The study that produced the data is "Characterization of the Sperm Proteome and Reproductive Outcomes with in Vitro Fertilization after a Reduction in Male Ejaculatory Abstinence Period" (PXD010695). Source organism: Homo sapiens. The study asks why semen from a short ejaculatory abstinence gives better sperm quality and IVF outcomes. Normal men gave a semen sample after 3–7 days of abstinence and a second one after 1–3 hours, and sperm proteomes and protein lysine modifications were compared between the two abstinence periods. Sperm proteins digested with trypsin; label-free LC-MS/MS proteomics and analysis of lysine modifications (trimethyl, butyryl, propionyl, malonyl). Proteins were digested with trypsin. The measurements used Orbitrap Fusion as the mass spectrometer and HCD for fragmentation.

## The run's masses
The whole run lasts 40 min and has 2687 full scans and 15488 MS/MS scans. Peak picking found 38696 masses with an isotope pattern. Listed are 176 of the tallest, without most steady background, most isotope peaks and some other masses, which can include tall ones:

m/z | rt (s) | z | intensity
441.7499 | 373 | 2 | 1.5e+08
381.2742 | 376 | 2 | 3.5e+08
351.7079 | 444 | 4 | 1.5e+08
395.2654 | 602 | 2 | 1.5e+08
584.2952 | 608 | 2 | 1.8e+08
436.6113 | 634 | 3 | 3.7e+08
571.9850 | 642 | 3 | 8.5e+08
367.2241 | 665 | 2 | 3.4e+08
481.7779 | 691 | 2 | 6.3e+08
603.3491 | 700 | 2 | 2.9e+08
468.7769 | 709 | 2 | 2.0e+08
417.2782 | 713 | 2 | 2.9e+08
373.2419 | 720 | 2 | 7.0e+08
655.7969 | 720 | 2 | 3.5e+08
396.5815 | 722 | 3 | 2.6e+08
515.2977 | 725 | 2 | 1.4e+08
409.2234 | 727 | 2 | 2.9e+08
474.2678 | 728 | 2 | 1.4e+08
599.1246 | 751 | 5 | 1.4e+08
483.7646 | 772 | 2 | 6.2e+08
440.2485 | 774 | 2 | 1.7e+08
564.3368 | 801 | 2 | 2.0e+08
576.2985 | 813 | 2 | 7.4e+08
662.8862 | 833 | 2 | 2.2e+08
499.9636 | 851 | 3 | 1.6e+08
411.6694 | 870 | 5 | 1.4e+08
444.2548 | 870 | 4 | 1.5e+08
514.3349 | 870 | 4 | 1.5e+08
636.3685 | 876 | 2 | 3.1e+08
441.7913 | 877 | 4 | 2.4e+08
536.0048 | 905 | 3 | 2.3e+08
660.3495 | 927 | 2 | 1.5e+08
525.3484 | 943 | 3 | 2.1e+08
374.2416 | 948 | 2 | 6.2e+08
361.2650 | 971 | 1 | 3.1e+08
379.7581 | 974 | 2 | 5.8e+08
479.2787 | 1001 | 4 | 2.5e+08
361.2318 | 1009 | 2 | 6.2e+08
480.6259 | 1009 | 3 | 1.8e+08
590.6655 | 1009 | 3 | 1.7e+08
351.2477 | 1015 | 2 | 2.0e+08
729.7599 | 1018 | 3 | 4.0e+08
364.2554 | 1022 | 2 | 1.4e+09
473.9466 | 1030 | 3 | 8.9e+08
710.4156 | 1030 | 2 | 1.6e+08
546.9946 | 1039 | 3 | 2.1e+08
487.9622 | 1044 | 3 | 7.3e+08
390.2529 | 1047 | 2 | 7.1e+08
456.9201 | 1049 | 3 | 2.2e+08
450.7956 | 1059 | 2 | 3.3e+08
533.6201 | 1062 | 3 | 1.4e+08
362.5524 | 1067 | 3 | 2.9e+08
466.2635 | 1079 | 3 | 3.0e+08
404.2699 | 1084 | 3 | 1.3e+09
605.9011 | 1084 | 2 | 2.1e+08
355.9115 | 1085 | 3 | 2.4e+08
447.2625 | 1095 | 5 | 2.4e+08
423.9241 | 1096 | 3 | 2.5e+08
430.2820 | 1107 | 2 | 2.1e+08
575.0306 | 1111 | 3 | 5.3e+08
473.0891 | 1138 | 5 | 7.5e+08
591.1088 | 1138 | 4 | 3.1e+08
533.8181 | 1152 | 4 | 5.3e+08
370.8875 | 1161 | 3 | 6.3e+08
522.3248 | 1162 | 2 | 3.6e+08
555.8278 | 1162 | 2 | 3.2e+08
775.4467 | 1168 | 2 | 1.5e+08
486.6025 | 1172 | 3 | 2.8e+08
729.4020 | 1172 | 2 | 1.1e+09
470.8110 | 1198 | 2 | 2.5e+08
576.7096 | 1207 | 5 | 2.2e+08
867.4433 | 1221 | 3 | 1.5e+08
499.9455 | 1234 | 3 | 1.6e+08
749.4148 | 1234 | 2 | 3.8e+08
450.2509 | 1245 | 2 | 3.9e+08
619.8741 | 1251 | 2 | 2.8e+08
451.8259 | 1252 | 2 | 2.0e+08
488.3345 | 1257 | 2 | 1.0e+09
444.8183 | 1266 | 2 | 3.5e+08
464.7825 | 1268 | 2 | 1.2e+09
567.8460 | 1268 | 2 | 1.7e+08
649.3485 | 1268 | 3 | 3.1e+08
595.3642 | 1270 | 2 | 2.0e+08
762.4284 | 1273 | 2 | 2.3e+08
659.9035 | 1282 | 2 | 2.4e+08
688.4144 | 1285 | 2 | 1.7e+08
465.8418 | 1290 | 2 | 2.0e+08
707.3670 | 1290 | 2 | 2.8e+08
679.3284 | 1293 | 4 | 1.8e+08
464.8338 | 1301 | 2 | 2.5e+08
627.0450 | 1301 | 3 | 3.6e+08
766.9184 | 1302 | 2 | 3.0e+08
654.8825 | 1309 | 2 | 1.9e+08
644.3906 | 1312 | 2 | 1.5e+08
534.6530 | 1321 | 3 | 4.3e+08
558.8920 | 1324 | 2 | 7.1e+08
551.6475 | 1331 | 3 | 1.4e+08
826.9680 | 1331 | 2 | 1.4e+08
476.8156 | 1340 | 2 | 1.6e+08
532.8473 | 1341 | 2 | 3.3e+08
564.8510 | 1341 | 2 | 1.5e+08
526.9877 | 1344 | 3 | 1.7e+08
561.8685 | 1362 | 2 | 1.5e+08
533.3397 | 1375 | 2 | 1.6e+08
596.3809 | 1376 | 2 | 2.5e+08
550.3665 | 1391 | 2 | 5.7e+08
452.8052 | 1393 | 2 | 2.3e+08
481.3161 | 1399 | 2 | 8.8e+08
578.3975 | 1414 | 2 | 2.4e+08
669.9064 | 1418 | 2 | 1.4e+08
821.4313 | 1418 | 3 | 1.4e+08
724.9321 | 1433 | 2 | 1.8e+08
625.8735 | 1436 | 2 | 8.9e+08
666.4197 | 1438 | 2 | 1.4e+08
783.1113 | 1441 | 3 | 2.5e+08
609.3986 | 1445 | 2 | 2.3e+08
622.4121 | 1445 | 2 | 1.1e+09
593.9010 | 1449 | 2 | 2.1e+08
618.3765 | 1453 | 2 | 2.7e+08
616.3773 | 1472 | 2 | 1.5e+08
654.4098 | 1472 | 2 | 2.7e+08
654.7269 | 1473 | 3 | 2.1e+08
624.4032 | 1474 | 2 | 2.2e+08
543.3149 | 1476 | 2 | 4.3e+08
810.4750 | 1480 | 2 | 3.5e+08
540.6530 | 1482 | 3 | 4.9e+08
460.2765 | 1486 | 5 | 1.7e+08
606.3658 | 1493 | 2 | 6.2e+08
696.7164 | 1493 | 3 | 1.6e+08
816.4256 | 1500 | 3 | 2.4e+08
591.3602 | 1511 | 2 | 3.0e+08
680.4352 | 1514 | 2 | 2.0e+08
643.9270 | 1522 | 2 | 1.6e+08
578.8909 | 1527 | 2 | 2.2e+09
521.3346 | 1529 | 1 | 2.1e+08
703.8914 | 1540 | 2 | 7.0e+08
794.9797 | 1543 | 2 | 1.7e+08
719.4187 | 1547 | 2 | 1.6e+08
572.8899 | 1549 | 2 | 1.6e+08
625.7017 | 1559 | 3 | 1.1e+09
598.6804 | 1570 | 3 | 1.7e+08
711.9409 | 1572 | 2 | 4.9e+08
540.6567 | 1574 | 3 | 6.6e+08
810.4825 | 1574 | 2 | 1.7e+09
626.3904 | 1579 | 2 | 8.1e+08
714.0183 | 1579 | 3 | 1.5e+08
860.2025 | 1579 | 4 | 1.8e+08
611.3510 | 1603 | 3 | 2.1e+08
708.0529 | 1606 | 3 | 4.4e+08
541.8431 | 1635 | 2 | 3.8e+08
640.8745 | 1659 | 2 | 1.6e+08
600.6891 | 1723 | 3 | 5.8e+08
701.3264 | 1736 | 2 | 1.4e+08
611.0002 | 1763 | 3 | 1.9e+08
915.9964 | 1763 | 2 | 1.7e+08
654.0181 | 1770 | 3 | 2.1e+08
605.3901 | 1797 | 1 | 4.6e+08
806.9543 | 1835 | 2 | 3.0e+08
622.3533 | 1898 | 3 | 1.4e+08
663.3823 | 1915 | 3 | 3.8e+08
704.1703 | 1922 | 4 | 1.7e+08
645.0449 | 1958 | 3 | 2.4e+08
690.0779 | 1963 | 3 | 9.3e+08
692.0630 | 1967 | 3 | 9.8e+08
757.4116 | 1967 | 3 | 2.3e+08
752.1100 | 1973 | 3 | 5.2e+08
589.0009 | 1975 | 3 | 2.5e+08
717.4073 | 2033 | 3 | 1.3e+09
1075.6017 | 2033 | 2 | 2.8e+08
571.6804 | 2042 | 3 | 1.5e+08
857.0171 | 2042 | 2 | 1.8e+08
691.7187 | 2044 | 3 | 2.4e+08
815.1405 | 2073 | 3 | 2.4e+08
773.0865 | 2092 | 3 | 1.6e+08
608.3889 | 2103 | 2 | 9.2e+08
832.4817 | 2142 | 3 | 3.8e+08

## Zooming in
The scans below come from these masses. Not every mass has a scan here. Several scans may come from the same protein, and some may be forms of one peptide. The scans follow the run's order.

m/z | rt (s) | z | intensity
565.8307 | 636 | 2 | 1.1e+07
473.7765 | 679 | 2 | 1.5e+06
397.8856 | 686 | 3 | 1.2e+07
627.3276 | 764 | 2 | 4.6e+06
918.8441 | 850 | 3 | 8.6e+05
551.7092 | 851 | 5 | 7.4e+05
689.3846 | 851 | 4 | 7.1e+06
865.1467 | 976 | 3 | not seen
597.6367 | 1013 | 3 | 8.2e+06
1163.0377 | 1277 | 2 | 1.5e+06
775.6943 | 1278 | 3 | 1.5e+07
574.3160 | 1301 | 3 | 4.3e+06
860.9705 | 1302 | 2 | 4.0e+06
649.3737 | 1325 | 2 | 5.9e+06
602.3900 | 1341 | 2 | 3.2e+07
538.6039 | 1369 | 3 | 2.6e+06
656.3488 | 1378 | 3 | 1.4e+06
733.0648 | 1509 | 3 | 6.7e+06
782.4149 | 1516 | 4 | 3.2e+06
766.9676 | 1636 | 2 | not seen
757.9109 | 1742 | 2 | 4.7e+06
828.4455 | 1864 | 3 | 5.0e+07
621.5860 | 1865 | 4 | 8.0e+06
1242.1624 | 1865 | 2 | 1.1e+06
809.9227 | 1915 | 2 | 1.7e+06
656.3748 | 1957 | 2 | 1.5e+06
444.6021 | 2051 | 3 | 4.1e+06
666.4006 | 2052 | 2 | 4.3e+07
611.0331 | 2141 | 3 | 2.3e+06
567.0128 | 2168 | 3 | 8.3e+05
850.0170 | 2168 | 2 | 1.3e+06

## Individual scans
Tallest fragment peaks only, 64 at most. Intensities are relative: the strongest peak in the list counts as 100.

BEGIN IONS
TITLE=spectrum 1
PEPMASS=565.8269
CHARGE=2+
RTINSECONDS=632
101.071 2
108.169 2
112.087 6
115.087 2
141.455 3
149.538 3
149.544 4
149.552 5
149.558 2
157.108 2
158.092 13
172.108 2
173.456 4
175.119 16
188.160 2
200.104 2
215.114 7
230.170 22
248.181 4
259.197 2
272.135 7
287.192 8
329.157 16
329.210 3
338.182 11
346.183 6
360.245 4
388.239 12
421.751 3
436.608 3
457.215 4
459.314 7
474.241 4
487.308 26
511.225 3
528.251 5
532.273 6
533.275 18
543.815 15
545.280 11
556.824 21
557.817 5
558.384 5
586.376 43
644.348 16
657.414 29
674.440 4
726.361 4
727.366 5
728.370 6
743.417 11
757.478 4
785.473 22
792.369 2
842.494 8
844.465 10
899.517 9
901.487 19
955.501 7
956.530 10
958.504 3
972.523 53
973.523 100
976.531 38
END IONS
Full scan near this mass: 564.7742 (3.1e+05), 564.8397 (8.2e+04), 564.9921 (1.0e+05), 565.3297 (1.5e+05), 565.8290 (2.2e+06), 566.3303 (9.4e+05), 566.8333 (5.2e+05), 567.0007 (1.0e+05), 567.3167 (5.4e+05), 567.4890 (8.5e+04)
Identified fragments:
- y1, 175.119
- y4, 346.183
- y5, 474.241
- y6, 545.280
- y7, 644.348
- y8, 743.417
- y9, 844.465
- b1, 287.192
- b2, 388.239
- b3, 487.308
- b4, 586.376
- b5, 657.414
- b6, 785.473
- b7, 842.494
- b8, 899.517
- b9, 956.530
- y1-H2O, 157.108
- y1-NH3, 158.092
- y2-NH3, 215.114
- y3-NH3, 272.135
- y4-NH3, 329.157
- y5-NH3, 457.215
- y6-NH3, 528.251
- a1, 259.197
- a2, 360.245
- a3, 459.314
- a4, 558.384
- a6, 757.478
- parent-H2O++, 556.824
- int. AQ-CO, 172.108
- int. AQ, 200.104
- imm Q, 101.071
- imm R-NH3, 112.087
- tag ion, 230.170
Match: [+229.1629]-GTVVAQGGGR
Assignment confidence: confident
Protein: Protein unc-45 homolog A (UNC45A, Q9H3U1)

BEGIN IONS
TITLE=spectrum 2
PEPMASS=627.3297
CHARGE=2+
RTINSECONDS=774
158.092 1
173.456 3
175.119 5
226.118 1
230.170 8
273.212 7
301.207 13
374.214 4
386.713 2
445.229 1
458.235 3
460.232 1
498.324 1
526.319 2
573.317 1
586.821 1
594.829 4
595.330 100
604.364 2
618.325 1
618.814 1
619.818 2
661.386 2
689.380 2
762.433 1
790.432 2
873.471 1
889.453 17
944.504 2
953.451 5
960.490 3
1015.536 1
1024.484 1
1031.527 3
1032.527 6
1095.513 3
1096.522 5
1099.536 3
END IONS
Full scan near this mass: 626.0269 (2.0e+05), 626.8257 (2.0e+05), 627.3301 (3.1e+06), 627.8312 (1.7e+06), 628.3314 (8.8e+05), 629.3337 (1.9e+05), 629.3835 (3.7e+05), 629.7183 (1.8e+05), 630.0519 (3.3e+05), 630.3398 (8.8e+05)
Identified fragments:
- y1, 175.119
- y8, 953.451
- b1, 301.207
- b3, 526.319
- b4, 689.380
- b5, 790.432
- y1-NH3, 158.092
- y8-CH4SO, 889.453
- b6-CH4SO, 873.471
- b7-CH4SO, 944.504
- b8-CH4SO, 1015.536
- a1, 273.212
- a3, 498.324
- a4, 661.386
- a5, 762.433
- parent-CH4SO++, 595.330
- parent-H2O++, 618.325
- parent-NH3++, 618.814
- tag ion, 230.170
Match: [+229.1629]-APQYTM[+15.9949]AAR
Assignment confidence: confident
Protein: Ciliary microtubule associated protein 1A (CIMAP1A, Q96PU9)

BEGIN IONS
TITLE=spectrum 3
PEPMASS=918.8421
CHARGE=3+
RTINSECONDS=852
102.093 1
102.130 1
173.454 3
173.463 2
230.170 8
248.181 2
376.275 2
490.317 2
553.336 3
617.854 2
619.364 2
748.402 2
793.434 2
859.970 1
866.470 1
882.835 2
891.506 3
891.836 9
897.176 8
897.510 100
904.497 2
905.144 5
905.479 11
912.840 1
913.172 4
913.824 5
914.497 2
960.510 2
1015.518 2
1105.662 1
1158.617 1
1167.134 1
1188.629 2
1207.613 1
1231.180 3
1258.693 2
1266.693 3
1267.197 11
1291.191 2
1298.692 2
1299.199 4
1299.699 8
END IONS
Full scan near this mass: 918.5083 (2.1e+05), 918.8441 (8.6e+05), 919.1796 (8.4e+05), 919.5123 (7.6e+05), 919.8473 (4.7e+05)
Identified fragments:
- y1, 376.275
- y2, 490.317
- y3, 619.364
- y4, 748.402
- y5, 1105.662
- y5++, 553.336
- y6++, 617.854
- y10++, 859.970
- y12++, 960.510
- parent-CH4SO+++, 897.510
- parent-H2O+++, 912.840
- parent-NH3+++, 913.172
- tag ion, 230.170
Match: [+229.1629]-M[+15.9949]K[+229.1629]TNSLQNEEK[+229.1629]EENK[+229.1629]
Assignment confidence: fairly confident
Protein: Sperm surface protein Sp17 (SPA17, Q15506)

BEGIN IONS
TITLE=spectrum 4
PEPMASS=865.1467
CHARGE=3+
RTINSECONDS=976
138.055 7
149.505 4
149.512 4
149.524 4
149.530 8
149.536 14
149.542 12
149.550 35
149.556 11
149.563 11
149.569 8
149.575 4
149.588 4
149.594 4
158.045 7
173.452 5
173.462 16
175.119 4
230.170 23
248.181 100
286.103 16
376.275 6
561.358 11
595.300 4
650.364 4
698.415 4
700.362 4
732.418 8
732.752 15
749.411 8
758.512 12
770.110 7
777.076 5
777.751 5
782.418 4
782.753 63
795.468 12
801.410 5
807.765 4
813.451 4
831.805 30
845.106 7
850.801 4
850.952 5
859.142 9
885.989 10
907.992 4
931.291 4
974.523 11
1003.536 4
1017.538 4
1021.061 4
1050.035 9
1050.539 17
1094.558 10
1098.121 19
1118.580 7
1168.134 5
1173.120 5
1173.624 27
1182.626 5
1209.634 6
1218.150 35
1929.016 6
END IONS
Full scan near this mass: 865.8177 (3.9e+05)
Identified fragments: nothing assigned
Match: no confident match

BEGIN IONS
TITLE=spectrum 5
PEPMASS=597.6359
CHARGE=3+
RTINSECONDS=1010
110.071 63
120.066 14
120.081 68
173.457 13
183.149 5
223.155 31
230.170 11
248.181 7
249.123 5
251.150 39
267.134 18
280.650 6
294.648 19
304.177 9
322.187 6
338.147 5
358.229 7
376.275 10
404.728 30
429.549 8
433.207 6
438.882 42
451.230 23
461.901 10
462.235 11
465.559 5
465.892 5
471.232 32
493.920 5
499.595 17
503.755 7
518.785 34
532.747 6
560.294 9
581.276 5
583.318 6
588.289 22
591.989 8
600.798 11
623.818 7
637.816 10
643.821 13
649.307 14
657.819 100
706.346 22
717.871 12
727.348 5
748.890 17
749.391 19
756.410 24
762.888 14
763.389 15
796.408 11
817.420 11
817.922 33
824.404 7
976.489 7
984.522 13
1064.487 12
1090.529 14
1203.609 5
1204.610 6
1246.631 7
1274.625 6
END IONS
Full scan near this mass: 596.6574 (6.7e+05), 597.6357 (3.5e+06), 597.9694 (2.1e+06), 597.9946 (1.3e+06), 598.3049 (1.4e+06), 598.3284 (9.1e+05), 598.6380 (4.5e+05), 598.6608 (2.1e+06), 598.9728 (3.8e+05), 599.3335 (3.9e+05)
Identified fragments: nothing assigned
Match: unknown

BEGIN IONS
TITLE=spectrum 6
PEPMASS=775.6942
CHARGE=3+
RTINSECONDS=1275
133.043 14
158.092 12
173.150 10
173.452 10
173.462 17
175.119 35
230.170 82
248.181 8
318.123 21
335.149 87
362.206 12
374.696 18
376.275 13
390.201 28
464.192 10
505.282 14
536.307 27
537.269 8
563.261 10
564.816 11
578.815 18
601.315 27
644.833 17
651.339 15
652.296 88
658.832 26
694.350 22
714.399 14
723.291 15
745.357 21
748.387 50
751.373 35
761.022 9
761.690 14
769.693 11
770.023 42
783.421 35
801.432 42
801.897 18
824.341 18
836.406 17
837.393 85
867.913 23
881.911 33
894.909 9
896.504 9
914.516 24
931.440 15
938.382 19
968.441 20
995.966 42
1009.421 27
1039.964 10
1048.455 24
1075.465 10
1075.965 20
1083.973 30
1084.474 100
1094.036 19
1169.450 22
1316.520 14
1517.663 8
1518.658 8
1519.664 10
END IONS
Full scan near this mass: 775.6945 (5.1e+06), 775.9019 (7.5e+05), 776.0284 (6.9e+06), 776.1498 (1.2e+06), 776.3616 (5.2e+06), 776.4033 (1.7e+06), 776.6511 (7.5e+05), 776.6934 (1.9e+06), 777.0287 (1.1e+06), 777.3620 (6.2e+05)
Identified fragments:
- y1, 175.119
- y2, 335.149
- y3, 464.192
- y4, 563.261
- y5, 723.291
- y6, 824.341
- y7, 938.382
- y8, 1009.421
- y9, 1169.450
- y10, 1316.520
- y11++, 837.393
- y12++, 894.909
- y13++, 968.441
- b1, 390.201
- b2, 537.269
- b3, 652.296
- b4++, 505.282
- b5++, 578.815
- b6++, 658.832
- b7++, 694.350
- b8++, 751.373
- b9++, 801.897
- b10++, 881.911
- b11++, 931.440
- b12++, 995.966
- y1-NH3, 158.092
- y2-NH3, 318.123
- a1, 362.206
- parent-H2O+++, 769.693
- parent-NH3+++, 770.023
- imm C(cam), 133.043
- tag ion, 230.170
Match: [+229.1629]-C[+57.0215]FDK[+229.1629]FC[+57.0215]ANTC[+57.0215]VEC[+57.0215]R
Assignment confidence: confident
Protein: Isoform 1 of Four and a half LIM domains protein 1 (FHL1, Q13642-1) (or a close relative)
Likely also present: [+229.1629]-ENQLSLPDQSYK[+229.1629]DTSSTPDC[+57.0215]K[+229.1629] (4+), giving y1 376.275, y2 536.307, b3 601.315, y3 651.339, b4 714.399, y4 748.387, b5 801.432, b6 914.516

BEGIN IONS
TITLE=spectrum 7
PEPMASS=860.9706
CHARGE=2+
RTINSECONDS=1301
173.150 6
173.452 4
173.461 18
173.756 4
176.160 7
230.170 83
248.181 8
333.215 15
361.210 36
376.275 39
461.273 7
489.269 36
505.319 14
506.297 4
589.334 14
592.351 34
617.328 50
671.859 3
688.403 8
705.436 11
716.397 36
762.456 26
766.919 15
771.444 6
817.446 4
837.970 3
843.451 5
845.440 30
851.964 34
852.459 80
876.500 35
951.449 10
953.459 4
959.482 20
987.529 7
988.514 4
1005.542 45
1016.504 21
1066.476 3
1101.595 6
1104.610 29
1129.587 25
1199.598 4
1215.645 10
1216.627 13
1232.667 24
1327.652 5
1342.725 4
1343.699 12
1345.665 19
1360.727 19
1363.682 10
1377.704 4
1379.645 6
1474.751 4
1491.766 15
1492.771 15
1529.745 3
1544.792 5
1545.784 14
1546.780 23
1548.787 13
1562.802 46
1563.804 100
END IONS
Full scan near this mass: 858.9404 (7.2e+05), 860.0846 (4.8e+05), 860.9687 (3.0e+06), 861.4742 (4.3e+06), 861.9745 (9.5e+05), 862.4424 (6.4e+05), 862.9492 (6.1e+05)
Identified fragments:
- y1, 376.275
- y2, 505.319
- y3, 592.351
- y4, 705.436
- y5, 762.456
- y6, 876.500
- y7, 1005.542
- y8, 1104.610
- y9, 1232.667
- y10, 1360.727
- b1, 361.210
- b2, 489.269
- b3, 617.328
- b4, 716.397
- b5, 845.440
- b6, 959.482
- b7, 1016.504
- b8, 1129.587
- b9, 1216.627
- b10, 1345.665
- y4-NH3, 688.403
- y7-H2O, 987.529
- y7-NH3, 988.514
- y9-NH3, 1215.645
- y10-H2O, 1342.725
- y10-NH3, 1343.699
- y10-H2O++, 671.859
- b9-NH3, 1199.598
- b10-H2O, 1327.652
- a1, 333.215
- a2, 461.273
- a3, 589.334
- a5, 817.446
- a8, 1101.595
- parent-H2O++, 851.964
- parent-NH3++, 852.459
- tag ion, 230.170
Match: [+229.1629]-MQQVENGLSEK[+229.1629]
Assignment confidence: confident
Protein: Plasma serine protease inhibitor (SERPINA5, P05154)

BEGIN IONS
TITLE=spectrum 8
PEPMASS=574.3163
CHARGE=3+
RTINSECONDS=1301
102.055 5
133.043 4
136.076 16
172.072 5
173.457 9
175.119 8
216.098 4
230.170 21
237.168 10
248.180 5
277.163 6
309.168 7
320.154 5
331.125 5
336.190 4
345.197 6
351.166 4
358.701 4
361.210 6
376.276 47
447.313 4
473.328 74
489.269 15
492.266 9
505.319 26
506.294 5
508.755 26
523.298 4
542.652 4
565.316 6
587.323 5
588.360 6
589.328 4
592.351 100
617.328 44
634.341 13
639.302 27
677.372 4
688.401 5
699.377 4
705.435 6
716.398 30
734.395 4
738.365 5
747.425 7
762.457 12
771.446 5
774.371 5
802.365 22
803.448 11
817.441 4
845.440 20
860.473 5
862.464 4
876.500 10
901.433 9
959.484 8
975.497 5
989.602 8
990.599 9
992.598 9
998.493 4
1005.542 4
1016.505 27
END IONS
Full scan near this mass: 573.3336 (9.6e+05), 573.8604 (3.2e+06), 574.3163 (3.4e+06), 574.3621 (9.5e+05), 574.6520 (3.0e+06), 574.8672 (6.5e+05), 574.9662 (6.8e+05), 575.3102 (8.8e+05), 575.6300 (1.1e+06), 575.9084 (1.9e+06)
The same neutral mass as scan 7, at another charge and at about the same time. Shared peaks include that scan's b7, y1, y2, y3, y4, y5, y6 and y7.
Identified fragments:
- y1, 376.276
- y2, 505.319
- y3, 592.351
- y4, 705.435
- y5, 762.457
- y6, 876.500
- y7, 1005.542
- b1, 361.210
- b2, 489.269
- b3, 617.328
- b4, 716.398
- b5, 845.440
- b6, 959.484
- b7, 1016.505
- b4-NH3, 699.377
- b7-H2O, 998.493
- a3, 589.328
- a4, 688.401
- a5, 817.441
- int. NG, 172.072
- imm E, 102.055
- tag ion, 230.170
Match: [+229.1629]-MQQVENGLSEK[+229.1629]
Assignment confidence: confident
Protein: Plasma serine protease inhibitor (SERPINA5, P05154)

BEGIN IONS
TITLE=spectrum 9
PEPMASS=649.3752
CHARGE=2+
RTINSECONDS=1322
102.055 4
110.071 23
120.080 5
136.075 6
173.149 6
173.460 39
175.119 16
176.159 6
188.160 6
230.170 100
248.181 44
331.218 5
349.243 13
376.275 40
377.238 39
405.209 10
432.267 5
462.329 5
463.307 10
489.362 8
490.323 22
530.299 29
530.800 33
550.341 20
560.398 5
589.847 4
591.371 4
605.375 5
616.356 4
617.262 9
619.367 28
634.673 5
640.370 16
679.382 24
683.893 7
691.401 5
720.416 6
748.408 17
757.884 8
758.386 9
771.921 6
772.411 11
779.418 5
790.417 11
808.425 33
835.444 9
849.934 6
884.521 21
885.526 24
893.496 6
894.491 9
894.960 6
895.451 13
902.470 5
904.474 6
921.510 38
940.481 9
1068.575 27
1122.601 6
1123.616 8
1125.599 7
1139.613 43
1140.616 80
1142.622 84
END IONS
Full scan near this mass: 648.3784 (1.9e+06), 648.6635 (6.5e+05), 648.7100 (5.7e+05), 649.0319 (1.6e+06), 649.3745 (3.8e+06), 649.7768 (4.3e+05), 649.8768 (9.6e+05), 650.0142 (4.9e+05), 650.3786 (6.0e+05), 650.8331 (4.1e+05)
Identified fragments:
- y1, 376.275
- y2, 463.307
- y3, 550.341
- y4, 679.382
- y5, 808.425
- y6, 921.510
- b1, 377.238
- b2, 490.323
- b3, 619.367
- b4, 748.408
- b5, 835.444
- y5-H2O, 790.417
- a1, 349.243
- a2, 462.329
- a3, 591.371
- a4, 720.416
- parent-H2O++, 640.370
- imm E, 102.055
- imm F, 120.080
- tag ion, 230.170
Match: [+229.1629]-FLEESSK[+229.1629]
Assignment confidence: confident
Protein: Cilia- and flagella-associated protein 70 (CFAP70, Q5T0N1)

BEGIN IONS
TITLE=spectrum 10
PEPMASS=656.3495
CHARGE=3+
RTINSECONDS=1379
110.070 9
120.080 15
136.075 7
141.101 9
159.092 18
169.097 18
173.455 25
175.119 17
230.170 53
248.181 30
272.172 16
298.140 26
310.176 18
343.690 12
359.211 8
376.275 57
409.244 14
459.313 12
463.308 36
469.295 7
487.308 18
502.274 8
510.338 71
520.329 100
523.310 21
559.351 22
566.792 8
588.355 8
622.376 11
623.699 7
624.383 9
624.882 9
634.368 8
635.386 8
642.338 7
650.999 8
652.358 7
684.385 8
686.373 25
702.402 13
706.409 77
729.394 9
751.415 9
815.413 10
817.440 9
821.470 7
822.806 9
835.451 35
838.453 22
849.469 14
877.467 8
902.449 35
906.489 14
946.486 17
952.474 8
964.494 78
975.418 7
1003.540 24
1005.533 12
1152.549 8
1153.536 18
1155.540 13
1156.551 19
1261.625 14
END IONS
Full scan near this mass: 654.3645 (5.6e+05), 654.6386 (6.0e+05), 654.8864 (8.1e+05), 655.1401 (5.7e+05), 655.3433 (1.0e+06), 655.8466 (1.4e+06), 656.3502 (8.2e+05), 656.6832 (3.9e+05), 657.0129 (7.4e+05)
Identified fragments:
- y1, 376.275
- y2, 463.308
- y3, 520.329
- y4, 706.409
- y5, 835.451
- y6, 906.489
- y7, 1003.540
- y7++, 502.274
- b2, 487.308
- b3, 588.355
- b4, 702.402
- b5, 849.469
- b6, 964.494
- b8++, 566.792
- b9, 1261.625
- y5-H2O, 817.440
- b2-H2O, 469.295
- b4-H2O, 684.385
- b6-H2O, 946.486
- a2, 459.313
- a5, 821.470
- int. PA-CO, 141.101
- int. PA, 169.097
- int. PAE, 298.140
- imm F, 120.080
- imm W, 159.092
- tag ion, 230.170
Match: EK[+229.1629]TNFDPAEWGSK[+229.1629]
Assignment confidence: confident
Protein: Sperm surface protein Sp17 (SPA17, Q15506)

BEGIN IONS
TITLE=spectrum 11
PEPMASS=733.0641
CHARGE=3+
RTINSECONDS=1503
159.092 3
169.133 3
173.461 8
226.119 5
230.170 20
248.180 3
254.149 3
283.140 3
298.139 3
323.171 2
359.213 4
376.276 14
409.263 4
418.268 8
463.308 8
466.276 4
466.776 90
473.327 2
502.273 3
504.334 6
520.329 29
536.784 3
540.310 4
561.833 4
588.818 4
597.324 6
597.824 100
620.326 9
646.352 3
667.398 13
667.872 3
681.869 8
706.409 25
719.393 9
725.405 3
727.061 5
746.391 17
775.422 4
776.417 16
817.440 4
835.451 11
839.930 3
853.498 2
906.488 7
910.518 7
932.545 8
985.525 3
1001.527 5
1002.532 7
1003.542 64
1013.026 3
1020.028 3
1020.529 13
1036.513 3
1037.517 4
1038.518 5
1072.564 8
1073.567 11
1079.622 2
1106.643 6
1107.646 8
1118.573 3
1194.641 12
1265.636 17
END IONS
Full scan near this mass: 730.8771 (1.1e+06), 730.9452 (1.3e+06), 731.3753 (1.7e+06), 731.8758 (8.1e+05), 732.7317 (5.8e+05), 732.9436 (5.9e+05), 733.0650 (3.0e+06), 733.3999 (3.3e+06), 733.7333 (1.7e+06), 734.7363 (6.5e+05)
Relative to scan 10, the neutral mass is about 230.14 Da heavier. Shared peaks include that scan's y1, y2, y3, y4, y5, y6, y7 and y7++. Moved by the same mass, divided by the ion's charge: scan 10's b4 to 932.545, b5 to 1079.622, b6 to 1194.641, b8++ to 681.869.
Identified fragments:
- y1, 376.276
- y2, 463.308
- y3, 520.329
- y4, 706.409
- y5, 835.451
- y6, 906.488
- y7, 1003.542
- y7++, 502.273
- y8, 1118.573
- y9, 1265.636
- b1, 359.213
- b3++, 409.263
- b4, 932.545
- b4++, 466.776
- b5, 1079.622
- b5++, 540.310
- b6, 1194.641
- b6++, 597.824
- b7++, 646.352
- b8++, 681.869
- b9++, 746.391
- y5-H2O, 817.440
- y7-H2O, 985.525
- b6-H2O++, 588.818
- parent-H2O+++, 727.061
- int. PAE, 298.139
- imm W, 159.092
- tag ion, 230.170
Match: [+229.1629]-EK[+229.1629]TN[+0.9840]FDPAEWGSK[+229.1629]
Assignment confidence: confident
Protein: Sperm surface protein Sp17 (SPA17, Q15506)

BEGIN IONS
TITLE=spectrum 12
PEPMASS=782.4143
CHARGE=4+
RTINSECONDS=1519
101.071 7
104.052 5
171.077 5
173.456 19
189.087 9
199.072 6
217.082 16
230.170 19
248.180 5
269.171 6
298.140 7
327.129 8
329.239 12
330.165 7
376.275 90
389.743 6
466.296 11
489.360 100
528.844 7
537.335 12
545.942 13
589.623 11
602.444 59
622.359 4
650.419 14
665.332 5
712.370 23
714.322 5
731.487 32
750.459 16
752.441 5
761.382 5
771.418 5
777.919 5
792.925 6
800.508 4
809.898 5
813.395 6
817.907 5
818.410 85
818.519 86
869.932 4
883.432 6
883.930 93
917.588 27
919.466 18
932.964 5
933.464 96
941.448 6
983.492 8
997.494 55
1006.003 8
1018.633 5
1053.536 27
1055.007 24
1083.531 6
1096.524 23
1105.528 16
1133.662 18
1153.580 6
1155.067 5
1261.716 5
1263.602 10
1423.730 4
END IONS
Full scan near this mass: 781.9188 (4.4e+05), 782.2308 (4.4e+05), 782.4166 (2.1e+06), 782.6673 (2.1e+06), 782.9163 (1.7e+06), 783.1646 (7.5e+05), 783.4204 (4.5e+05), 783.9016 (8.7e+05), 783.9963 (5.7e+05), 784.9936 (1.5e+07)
Identified fragments:
- y1, 376.275
- y2, 489.360
- y3, 602.444
- y4, 731.487
- y5, 818.519
- y6, 917.588
- y7, 1018.633
- y8, 1133.662
- y9, 1261.716
- b1, 329.239
- b2, 466.296
- b3, 537.335
- b3++, 269.171
- b4, 650.419
- b5++, 389.743
- b7, 1053.536
- b10, 1423.730
- b10++, 712.370
- b12++, 818.410
- b12+++, 545.942
- b13++, 883.930
- b13+++, 589.623
- b14++, 933.464
- b15++, 997.494
- b15+++, 665.332
- b16++, 1055.007
- b17++, 1105.528
- b18++, 1155.067
- y5-H2O, 800.508
- y9-H2O++, 622.359
- b12-NH3++, 809.898
- b17-H2O++, 1096.524
- parent-H2O++++, 777.919
- int. N[+0.9840]T-CO, 189.087
- int. N[+0.9840]T-H2O, 199.072
- int. N[+0.9840]T, 217.082
- int. SEL, 330.165
- imm Q, 101.071
- imm M, 104.052
- tag ion, 230.170
Match: [+229.1629]-VHAIQC[+57.0215]DVRDPDMVQN[+0.9840]TVSELIK[+229.1629]
Assignment confidence: confident
Protein: 2,4-dienoyl-CoA reductase [(3E)-enoyl-CoA-producing], mitochondrial (DECR1, Q16698)

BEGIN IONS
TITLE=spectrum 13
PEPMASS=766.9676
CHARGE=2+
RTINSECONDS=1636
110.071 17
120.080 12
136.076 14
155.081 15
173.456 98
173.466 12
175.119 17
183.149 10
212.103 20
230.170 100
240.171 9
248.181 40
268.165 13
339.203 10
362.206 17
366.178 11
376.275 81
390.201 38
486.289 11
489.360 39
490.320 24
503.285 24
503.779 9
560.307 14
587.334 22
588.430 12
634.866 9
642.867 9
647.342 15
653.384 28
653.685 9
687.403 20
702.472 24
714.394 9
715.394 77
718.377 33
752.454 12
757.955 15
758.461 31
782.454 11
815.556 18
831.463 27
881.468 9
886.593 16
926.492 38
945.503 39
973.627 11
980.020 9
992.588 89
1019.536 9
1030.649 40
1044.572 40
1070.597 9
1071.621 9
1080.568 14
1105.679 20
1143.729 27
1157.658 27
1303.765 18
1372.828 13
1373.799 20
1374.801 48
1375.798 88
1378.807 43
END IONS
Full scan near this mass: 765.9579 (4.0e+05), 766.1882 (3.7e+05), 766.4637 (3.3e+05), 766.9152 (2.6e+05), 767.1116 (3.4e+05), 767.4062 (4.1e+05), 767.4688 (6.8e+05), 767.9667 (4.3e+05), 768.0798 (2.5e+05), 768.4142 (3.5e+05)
Identified fragments:
- y1, 376.275
- y2, 489.360
- y3, 588.430
- y4, 702.472
- y5, 815.556
- y6, 886.593
- y7, 973.627
- y8, 1030.649
- y9, 1143.729
- b1, 390.201
- b2, 503.285
- b3, 560.307
- b4, 647.342
- b5, 718.377
- b6, 831.463
- b7, 945.503
- b8, 1044.572
- b9, 1157.658
- a1, 362.206
- parent-H2O++, 757.955
- tag ion, 230.170
Match: [+229.1629]-C[+57.0215]LGSALNVIK[+229.1629]
Assignment confidence: confident
Protein: Synergin gamma (SYNRG, Q9UMZ2)

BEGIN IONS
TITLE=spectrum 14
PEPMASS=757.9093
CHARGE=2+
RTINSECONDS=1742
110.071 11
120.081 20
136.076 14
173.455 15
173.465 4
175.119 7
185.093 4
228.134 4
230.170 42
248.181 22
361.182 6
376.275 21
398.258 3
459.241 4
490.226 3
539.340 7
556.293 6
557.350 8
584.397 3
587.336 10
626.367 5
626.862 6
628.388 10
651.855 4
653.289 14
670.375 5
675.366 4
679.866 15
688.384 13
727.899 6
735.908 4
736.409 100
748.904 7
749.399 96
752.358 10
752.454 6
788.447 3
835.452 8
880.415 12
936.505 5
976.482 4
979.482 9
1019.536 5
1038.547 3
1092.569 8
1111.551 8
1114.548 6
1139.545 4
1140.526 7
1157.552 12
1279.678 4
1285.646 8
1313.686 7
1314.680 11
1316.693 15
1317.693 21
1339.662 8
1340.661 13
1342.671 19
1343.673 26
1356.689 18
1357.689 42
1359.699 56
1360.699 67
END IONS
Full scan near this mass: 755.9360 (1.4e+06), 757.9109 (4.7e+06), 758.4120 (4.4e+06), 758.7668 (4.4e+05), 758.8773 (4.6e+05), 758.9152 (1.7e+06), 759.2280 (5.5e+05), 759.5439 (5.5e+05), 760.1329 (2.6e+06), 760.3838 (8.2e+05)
Identified fragments: nothing assigned
Match: not identified

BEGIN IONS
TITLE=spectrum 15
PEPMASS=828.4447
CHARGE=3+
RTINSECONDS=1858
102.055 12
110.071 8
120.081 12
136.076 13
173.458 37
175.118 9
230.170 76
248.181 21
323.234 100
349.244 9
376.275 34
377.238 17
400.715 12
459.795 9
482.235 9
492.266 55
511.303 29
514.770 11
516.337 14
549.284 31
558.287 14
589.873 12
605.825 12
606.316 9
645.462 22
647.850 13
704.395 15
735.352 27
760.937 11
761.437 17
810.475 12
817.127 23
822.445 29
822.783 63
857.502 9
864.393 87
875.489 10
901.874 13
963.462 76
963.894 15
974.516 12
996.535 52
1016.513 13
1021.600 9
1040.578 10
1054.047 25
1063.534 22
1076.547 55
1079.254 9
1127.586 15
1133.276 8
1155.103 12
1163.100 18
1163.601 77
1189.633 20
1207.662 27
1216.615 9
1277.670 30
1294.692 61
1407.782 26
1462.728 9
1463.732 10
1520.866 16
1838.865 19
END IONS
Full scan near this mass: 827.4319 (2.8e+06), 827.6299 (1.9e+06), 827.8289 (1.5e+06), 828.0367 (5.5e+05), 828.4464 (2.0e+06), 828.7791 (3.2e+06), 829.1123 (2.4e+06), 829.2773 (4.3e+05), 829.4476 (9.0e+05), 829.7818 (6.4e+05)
Identified fragments:
- y1, 376.275
- y3, 645.462
- y3++, 323.234
- y6, 1021.600
- y6++, 511.303
- y8, 1207.662
- y9, 1294.692
- y9++, 647.850
- y10, 1407.782
- y10++, 704.395
- y11, 1520.866
- y11++, 760.937
- y12++, 810.475
- y16++, 996.535
- y17++, 1054.047
- b1, 377.238
- b2, 492.266
- b3, 549.284
- b5, 735.352
- b6, 864.393
- b7, 963.462
- b8, 1076.547
- b9, 1189.633
- b12, 1462.728
- b15, 1838.865
- y5-NH3, 857.502
- y9-NH3, 1277.670
- a1, 349.244
- parent-H2O+++, 822.445
- imm E, 102.055
- imm F, 120.081
- tag ion, 230.170
- y11++ isotope, 761.437
- parent-H2O+++ isotope, 822.783
- b12 isotope, 1463.732
Match: [+229.1629]-FDGGEEVLISGEFNDLRK[+229.1629]
Assignment confidence: confident
Protein: 2,4-dienoyl-CoA reductase [(3E)-enoyl-CoA-producing], mitochondrial (DECR1, Q16698)

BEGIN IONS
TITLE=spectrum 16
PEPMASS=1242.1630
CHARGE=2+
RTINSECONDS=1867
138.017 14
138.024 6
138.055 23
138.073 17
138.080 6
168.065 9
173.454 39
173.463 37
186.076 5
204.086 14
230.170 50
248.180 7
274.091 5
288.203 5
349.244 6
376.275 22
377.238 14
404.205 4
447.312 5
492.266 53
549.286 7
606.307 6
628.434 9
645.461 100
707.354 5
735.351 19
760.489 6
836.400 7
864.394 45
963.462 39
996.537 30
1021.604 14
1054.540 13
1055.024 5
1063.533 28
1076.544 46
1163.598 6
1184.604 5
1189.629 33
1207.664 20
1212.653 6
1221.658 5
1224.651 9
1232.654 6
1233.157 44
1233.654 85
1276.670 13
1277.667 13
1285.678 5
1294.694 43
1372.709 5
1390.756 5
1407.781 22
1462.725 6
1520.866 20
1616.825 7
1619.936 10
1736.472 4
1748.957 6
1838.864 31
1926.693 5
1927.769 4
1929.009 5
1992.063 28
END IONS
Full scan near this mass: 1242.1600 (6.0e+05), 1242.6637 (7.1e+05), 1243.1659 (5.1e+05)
Same neutral mass as scan 15, in a different charge state and at about the same time. Recurring here: scan 15's y1, y3, y6, y8, y9, y10, y11 and y16++.
Identified fragments:
- y1, 376.275
- y3, 645.461
- y4, 760.489
- y6, 1021.604
- y8, 1207.664
- y9, 1294.694
- y10, 1407.781
- y11, 1520.866
- y12, 1619.936
- y16, 1992.063
- y16++, 996.537
- b1, 377.238
- b2, 492.266
- b3, 549.286
- b4, 606.307
- b5, 735.351
- b6, 864.394
- b7, 963.462
- b8, 1076.544
- b9, 1189.629
- b10, 1276.670
- b12, 1462.725
- b15, 1838.864
- y3-NH3, 628.434
- y9-NH3, 1277.667
- y10-NH3, 1390.756
- a1, 349.244
- a5, 707.354
- a6, 836.400
- parent-H2O++, 1233.157
- parent-NH3++, 1233.654
- tag ion, 230.170
Match: [+229.1629]-FDGGEEVLISGEFNDLRK[+229.1629]
Assignment confidence: confident
Protein: 2,4-dienoyl-CoA reductase [(3E)-enoyl-CoA-producing], mitochondrial (DECR1, Q16698)

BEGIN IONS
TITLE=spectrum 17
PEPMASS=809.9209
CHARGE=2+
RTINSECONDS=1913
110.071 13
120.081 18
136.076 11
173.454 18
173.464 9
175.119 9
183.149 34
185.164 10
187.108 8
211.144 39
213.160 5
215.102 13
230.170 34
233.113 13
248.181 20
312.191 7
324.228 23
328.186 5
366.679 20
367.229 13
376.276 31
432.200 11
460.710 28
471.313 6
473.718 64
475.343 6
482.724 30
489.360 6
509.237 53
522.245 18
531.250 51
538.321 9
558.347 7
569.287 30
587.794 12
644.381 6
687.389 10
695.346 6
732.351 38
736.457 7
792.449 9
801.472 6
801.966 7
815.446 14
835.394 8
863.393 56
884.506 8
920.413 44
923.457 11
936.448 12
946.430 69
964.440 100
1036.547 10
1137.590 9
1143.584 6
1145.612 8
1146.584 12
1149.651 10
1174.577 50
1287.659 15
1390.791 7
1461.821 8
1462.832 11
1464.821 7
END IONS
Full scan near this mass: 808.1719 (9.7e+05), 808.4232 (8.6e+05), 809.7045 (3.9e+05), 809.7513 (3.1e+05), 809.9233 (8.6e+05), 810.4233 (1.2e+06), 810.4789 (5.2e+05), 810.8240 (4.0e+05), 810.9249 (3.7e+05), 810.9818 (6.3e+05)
Identified fragments:
- y2, 233.113
- y5, 558.347
- b1, 367.229
- b3, 569.287
- b4, 732.351
- b5, 863.393
- b6, 964.440
- b6++, 482.724
- b7++, 531.250
- b8, 1174.577
- b8++, 587.794
- b9, 1287.659
- y2-H2O, 215.102
- b6-H2O, 946.430
- b6-H2O++, 473.718
- b7-H2O++, 522.245
- a5, 835.394
- a6, 936.448
- a8, 1146.584
- int. PL-CO, 183.149
- int. LV-CO, 185.164
- int. PL, 211.144
- int. LV, 213.160
- int. TPL, 312.191
- int. PLL, 324.228
- int. LVD, 328.186
- int. PLLVD, 538.321
- imm H, 110.071
- imm Y, 136.076
- tag ion, 230.170
Match: [+229.1629]-HSDYMTPLLVDV
Assignment confidence: confident
Protein: Ciliary microtubule associated protein 1A (CIMAP1A, Q96PU9)

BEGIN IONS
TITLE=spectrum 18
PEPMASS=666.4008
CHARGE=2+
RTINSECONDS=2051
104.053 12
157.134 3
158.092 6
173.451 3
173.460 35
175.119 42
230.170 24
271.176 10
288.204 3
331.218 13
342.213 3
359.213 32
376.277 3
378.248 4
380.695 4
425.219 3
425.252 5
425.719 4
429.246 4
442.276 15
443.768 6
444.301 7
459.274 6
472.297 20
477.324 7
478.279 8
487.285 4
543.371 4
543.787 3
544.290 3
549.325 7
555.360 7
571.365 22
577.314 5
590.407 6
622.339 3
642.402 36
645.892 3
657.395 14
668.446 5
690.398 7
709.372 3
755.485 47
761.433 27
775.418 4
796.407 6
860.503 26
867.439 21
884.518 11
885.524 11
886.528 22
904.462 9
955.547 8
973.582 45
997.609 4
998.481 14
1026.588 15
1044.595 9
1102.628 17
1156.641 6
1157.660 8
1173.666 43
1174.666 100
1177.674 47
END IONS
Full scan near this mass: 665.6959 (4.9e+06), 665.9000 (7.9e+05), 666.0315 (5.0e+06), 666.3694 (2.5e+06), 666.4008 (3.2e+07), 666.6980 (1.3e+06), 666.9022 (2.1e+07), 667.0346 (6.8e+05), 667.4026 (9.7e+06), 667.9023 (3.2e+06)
Identified fragments:
- y1, 175.119
- y2, 288.204
- y5, 577.314
- y6, 690.398
- y7, 761.433
- y8, 860.503
- y9, 973.582
- b1, 359.213
- b2, 472.297
- b3, 571.365
- b4, 642.402
- b5, 755.485
- b6, 886.528
- b8, 1044.595
- y1-NH3, 158.092
- y2-NH3, 271.176
- y3-NH3, 342.213
- y4-NH3, 429.246
- b7-H2O, 955.547
- b8-H2O, 1026.588
- a1, 331.218
- a2, 444.301
- a3, 543.371
- parent-H2O++, 657.395
- imm M, 104.053
- tag ion, 230.170
Match: [+229.1629]-ELVALMSAIR
Assignment confidence: confident
Protein: Leukotriene A-4 hydrolase (LTA4H, P09960)
Likely also present: [+229.1629]-TFAPEEISAMVLTK[+229.1629] (3+), giving y1 376.277, y2 477.324, b3 549.325, y3 590.407, b5 775.418, b6 904.462

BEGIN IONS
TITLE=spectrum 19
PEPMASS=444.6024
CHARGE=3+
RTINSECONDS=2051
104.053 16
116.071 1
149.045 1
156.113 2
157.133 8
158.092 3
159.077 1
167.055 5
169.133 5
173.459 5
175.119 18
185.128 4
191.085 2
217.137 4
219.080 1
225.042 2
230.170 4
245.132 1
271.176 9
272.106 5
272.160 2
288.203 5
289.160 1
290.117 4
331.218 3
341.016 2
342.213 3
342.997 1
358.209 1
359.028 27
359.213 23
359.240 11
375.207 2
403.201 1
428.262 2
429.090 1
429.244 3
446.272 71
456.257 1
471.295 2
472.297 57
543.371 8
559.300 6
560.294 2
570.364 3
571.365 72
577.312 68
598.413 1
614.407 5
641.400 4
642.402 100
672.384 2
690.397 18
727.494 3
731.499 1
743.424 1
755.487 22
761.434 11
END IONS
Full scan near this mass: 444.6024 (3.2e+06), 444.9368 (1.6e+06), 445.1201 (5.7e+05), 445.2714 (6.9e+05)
The same neutral mass as scan 18, at another charge and at about the same time. The peaks in common include scan 18's b3, b4, b5, y1, y2, y5, y6 and y7.
Identified fragments:
- y1, 175.119
- y2, 288.203
- y3, 359.240
- y4, 446.272
- y5, 577.312
- y5++, 289.160
- y6, 690.397
- y7, 761.434
- b1, 359.213
- b2, 472.297
- b3, 571.365
- b4, 642.402
- b5, 755.487
- y1-NH3, 158.092
- y2-NH3, 271.176
- y3-NH3, 342.213
- y4-H2O, 428.262
- y4-NH3, 429.244
- y5-H2O, 559.300
- y6-H2O, 672.384
- y7-H2O, 743.424
- a1, 331.218
- a3, 543.371
- a4, 614.407
- a5, 727.494
- int. AL-CO, 157.133
- int. SA, 159.077
- int. AL, 185.128
- int. MS-CO, 191.085
- int. LM-CO, 217.137
- int. MS, 219.080
- int. LM, 245.132
- int. MSA-H2O, 272.106
- int. SAI, 272.160
- int. MSA, 290.117
- int. ALMS, 403.201
- imm M, 104.053
- tag ion, 230.170
Match: [+229.1629]-ELVALMSAIR
Assignment confidence: confident
Protein: Leukotriene A-4 hydrolase (LTA4H, P09960)

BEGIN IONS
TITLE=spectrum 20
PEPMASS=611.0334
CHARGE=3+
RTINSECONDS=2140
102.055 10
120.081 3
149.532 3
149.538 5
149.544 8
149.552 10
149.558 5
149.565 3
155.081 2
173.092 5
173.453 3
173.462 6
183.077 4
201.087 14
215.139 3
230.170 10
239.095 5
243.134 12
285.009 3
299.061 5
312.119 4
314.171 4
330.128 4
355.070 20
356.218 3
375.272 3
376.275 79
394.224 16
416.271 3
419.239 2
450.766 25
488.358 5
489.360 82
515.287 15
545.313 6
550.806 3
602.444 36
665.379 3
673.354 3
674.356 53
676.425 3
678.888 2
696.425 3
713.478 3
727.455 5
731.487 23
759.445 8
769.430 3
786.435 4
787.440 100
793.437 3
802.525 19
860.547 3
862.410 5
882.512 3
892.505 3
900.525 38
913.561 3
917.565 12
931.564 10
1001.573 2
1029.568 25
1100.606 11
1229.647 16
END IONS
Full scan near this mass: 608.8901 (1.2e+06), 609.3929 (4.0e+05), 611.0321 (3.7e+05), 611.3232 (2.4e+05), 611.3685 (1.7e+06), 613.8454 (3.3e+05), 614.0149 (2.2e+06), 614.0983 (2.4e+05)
Identified fragments:
- y1, 376.275
- y2, 489.360
- y3, 602.444
- y4, 731.487
- y5, 802.525
- y6, 931.564
- b2, 416.271
- b3, 545.313
- b4, 674.356
- b5, 787.440
- b6, 900.525
- b7, 1029.568
- b8, 1100.606
- b9, 1229.647
- y4-H2O, 713.478
- y6-H2O, 913.561
- b5-H2O, 769.430
- b6-H2O, 882.512
- a5, 759.445
- a7, 1001.573
- int. EA-CO, 173.092
- int. EA-H2O, 183.077
- int. EA, 201.087
- int. EL-CO, 215.139
- int. EL, 243.134
- int. EAE-H2O, 312.119
- int. LEA, 314.171
- int. EAE, 330.128
- int. ELL, 356.218
- imm E, 102.055
- tag ion, 230.170
Match: [+229.1629]-SVEELLEAELLK[+229.1629]
Assignment confidence: confident
Protein: Kinectin (KTN1, Q86UP2)

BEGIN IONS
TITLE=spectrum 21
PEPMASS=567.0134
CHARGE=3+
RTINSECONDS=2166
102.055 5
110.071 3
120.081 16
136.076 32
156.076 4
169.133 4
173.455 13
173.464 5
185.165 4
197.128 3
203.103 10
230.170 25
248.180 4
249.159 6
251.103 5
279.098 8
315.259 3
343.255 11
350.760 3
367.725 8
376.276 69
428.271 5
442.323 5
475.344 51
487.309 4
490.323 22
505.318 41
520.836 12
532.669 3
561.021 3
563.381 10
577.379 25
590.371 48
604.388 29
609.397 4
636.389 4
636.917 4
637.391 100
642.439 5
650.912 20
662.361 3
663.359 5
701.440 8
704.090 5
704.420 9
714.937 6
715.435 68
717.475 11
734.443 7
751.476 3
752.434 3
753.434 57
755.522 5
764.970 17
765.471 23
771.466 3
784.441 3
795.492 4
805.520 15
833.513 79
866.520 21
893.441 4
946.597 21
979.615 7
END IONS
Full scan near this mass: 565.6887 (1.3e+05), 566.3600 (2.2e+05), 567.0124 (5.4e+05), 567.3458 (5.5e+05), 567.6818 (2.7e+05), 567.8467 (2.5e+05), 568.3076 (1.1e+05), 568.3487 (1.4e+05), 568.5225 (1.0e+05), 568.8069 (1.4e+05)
Identified fragments:
- y1, 376.276
- y2, 475.344
- y3, 590.371
- y4, 753.434
- y5, 866.520
- b1, 343.255
- b2, 490.323
- b3, 637.391
- b4, 734.443
- b5, 833.513
- b6, 946.597
- a1, 315.259
- a3, 609.397
- a5, 805.520
- int. PV-CO, 169.133
- int. PV, 197.128
- int. YD-CO, 251.103
- int. YD, 279.098
- imm F, 120.081
- imm Y, 136.076
- tag ion, 230.170
Match: [+229.1629]-LFFPVIYDVK[+229.1629]
Assignment confidence: confident
Protein: CCR4-NOT transcription complex subunit 7 (CNOT7, Q9UIV1)

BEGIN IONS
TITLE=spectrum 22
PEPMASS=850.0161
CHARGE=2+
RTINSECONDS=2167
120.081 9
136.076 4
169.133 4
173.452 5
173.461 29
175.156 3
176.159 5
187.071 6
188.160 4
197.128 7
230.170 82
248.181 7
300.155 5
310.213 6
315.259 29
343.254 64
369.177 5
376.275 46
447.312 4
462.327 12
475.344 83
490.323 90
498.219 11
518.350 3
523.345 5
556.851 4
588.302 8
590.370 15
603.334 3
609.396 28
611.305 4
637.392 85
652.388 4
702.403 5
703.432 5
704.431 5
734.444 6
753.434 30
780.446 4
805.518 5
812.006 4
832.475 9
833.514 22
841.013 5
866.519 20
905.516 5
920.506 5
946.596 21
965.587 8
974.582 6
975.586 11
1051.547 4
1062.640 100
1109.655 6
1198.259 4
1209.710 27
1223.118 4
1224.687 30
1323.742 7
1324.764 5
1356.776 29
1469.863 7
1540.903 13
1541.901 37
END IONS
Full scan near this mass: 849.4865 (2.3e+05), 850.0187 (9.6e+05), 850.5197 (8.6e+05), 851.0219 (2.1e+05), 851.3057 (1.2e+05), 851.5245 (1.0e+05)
The same neutral mass as scan 21, at another charge and at about the same time. Recurring here: that scan's b4, b5, b6, y1, y2, y3, y4 and y5.
Identified fragments:
- y1, 376.275
- y2, 475.344
- y3, 590.370
- y4, 753.434
- y5, 866.519
- y6, 965.587
- y7, 1062.640
- y8, 1209.710
- y9, 1356.776
- b1, 343.254
- b2, 490.323
- b3, 637.392
- b4, 734.444
- b5, 833.514
- b6, 946.596
- b7, 1109.655
- b8, 1224.687
- a1, 315.259
- a2, 462.327
- a3, 609.396
- a5, 805.518
- parent-H2O++, 841.013
- int. PV-CO, 169.133
- int. PV, 197.128
- int. PVI, 310.213
- int. PVIYD, 588.302
- imm F, 120.081
- imm Y, 136.076
- tag ion, 230.170
Match: [+229.1629]-LFFPVIYDVK[+229.1629]
Assignment confidence: confident
Protein: CCR4-NOT transcription complex subunit 7 (CNOT7, Q9UIV1)

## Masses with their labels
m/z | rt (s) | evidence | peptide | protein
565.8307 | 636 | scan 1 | [+229.1629]-GTVVAQGGGR | UNC45A
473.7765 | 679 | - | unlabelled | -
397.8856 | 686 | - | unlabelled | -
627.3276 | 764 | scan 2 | [+229.1629]-APQYTM[+15.9949]AAR | CIMAP1A
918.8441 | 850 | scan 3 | [+229.1629]-M[+15.9949]K[+229.1629]TNSLQNEEK[+229.1629]EENK[+229.1629] | SPA17
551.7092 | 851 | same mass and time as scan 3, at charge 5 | [+229.1629]-M[+15.9949]K[+229.1629]TNSLQNEEK[+229.1629]EENK[+229.1629] | SPA17
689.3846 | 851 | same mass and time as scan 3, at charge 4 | [+229.1629]-M[+15.9949]K[+229.1629]TNSLQNEEK[+229.1629]EENK[+229.1629] | SPA17
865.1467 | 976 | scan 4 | unlabelled | -
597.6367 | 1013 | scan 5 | unlabelled | -
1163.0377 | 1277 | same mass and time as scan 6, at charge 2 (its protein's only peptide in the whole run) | [+229.1629]-C[+57.0215]FDK[+229.1629]FC[+57.0215]ANTC[+57.0215]VEC[+57.0215]R | FHL1 (or a close relative) (rests on one peptide)
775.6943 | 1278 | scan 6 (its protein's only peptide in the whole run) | [+229.1629]-C[+57.0215]FDK[+229.1629]FC[+57.0215]ANTC[+57.0215]VEC[+57.0215]R | FHL1 (or a close relative) (rests on one peptide)
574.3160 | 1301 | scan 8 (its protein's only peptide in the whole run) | [+229.1629]-MQQVENGLSEK[+229.1629] | SERPINA5 (rests on one peptide)
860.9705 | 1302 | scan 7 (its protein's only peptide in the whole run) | [+229.1629]-MQQVENGLSEK[+229.1629] | SERPINA5 (rests on one peptide)
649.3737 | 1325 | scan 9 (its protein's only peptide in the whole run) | [+229.1629]-FLEESSK[+229.1629] | CFAP70 (rests on one peptide)
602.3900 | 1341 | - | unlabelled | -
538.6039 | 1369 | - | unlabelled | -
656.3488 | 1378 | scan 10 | EK[+229.1629]TNFDPAEWGSK[+229.1629] | SPA17
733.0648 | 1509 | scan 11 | [+229.1629]-EK[+229.1629]TN[+0.9840]FDPAEWGSK[+229.1629] | SPA17
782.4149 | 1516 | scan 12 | [+229.1629]-VHAIQC[+57.0215]DVRDPDMVQN[+0.9840]TVSELIK[+229.1629] | DECR1
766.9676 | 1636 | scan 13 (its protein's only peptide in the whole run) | [+229.1629]-C[+57.0215]LGSALNVIK[+229.1629] | SYNRG (rests on one peptide)
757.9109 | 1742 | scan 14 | unlabelled | -
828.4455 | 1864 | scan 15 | [+229.1629]-FDGGEEVLISGEFNDLRK[+229.1629] | DECR1
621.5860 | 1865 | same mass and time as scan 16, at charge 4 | [+229.1629]-FDGGEEVLISGEFNDLRK[+229.1629] | DECR1
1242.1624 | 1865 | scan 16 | [+229.1629]-FDGGEEVLISGEFNDLRK[+229.1629] | DECR1
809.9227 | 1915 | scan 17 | [+229.1629]-HSDYMTPLLVDV | CIMAP1A
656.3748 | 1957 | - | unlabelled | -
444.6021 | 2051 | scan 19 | [+229.1629]-ELVALMSAIR | LTA4H
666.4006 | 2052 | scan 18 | [+229.1629]-ELVALMSAIR | LTA4H
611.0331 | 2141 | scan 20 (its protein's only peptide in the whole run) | [+229.1629]-SVEELLEAELLK[+229.1629] | KTN1 (rests on one peptide)
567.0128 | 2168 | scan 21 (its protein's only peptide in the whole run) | [+229.1629]-LFFPVIYDVK[+229.1629] | CNOT7 (rests on one peptide)
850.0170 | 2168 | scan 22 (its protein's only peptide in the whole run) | [+229.1629]-LFFPVIYDVK[+229.1629] | CNOT7 (rests on one peptide)

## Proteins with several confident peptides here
- Scans 2 and 17: 2 peptides of Ciliary microtubule associated protein 1A (CIMAP1A, Q96PU9). These scans cover residues 197-205 and 242-253 of its 254 residues.
- Scans 3, 10 and 11: 2 peptides of Sperm surface protein Sp17 (SPA17, Q15506). These scans cover residues 51-63 and 137-151 of its 151 residues.
- Scans 12, 15 and 16: 2 peptides of 2,4-dienoyl-CoA reductase [(3E)-enoyl-CoA-producing], mitochondrial (DECR1, Q16698). These scans cover residues 111-133 and 299-316 of its 335 residues.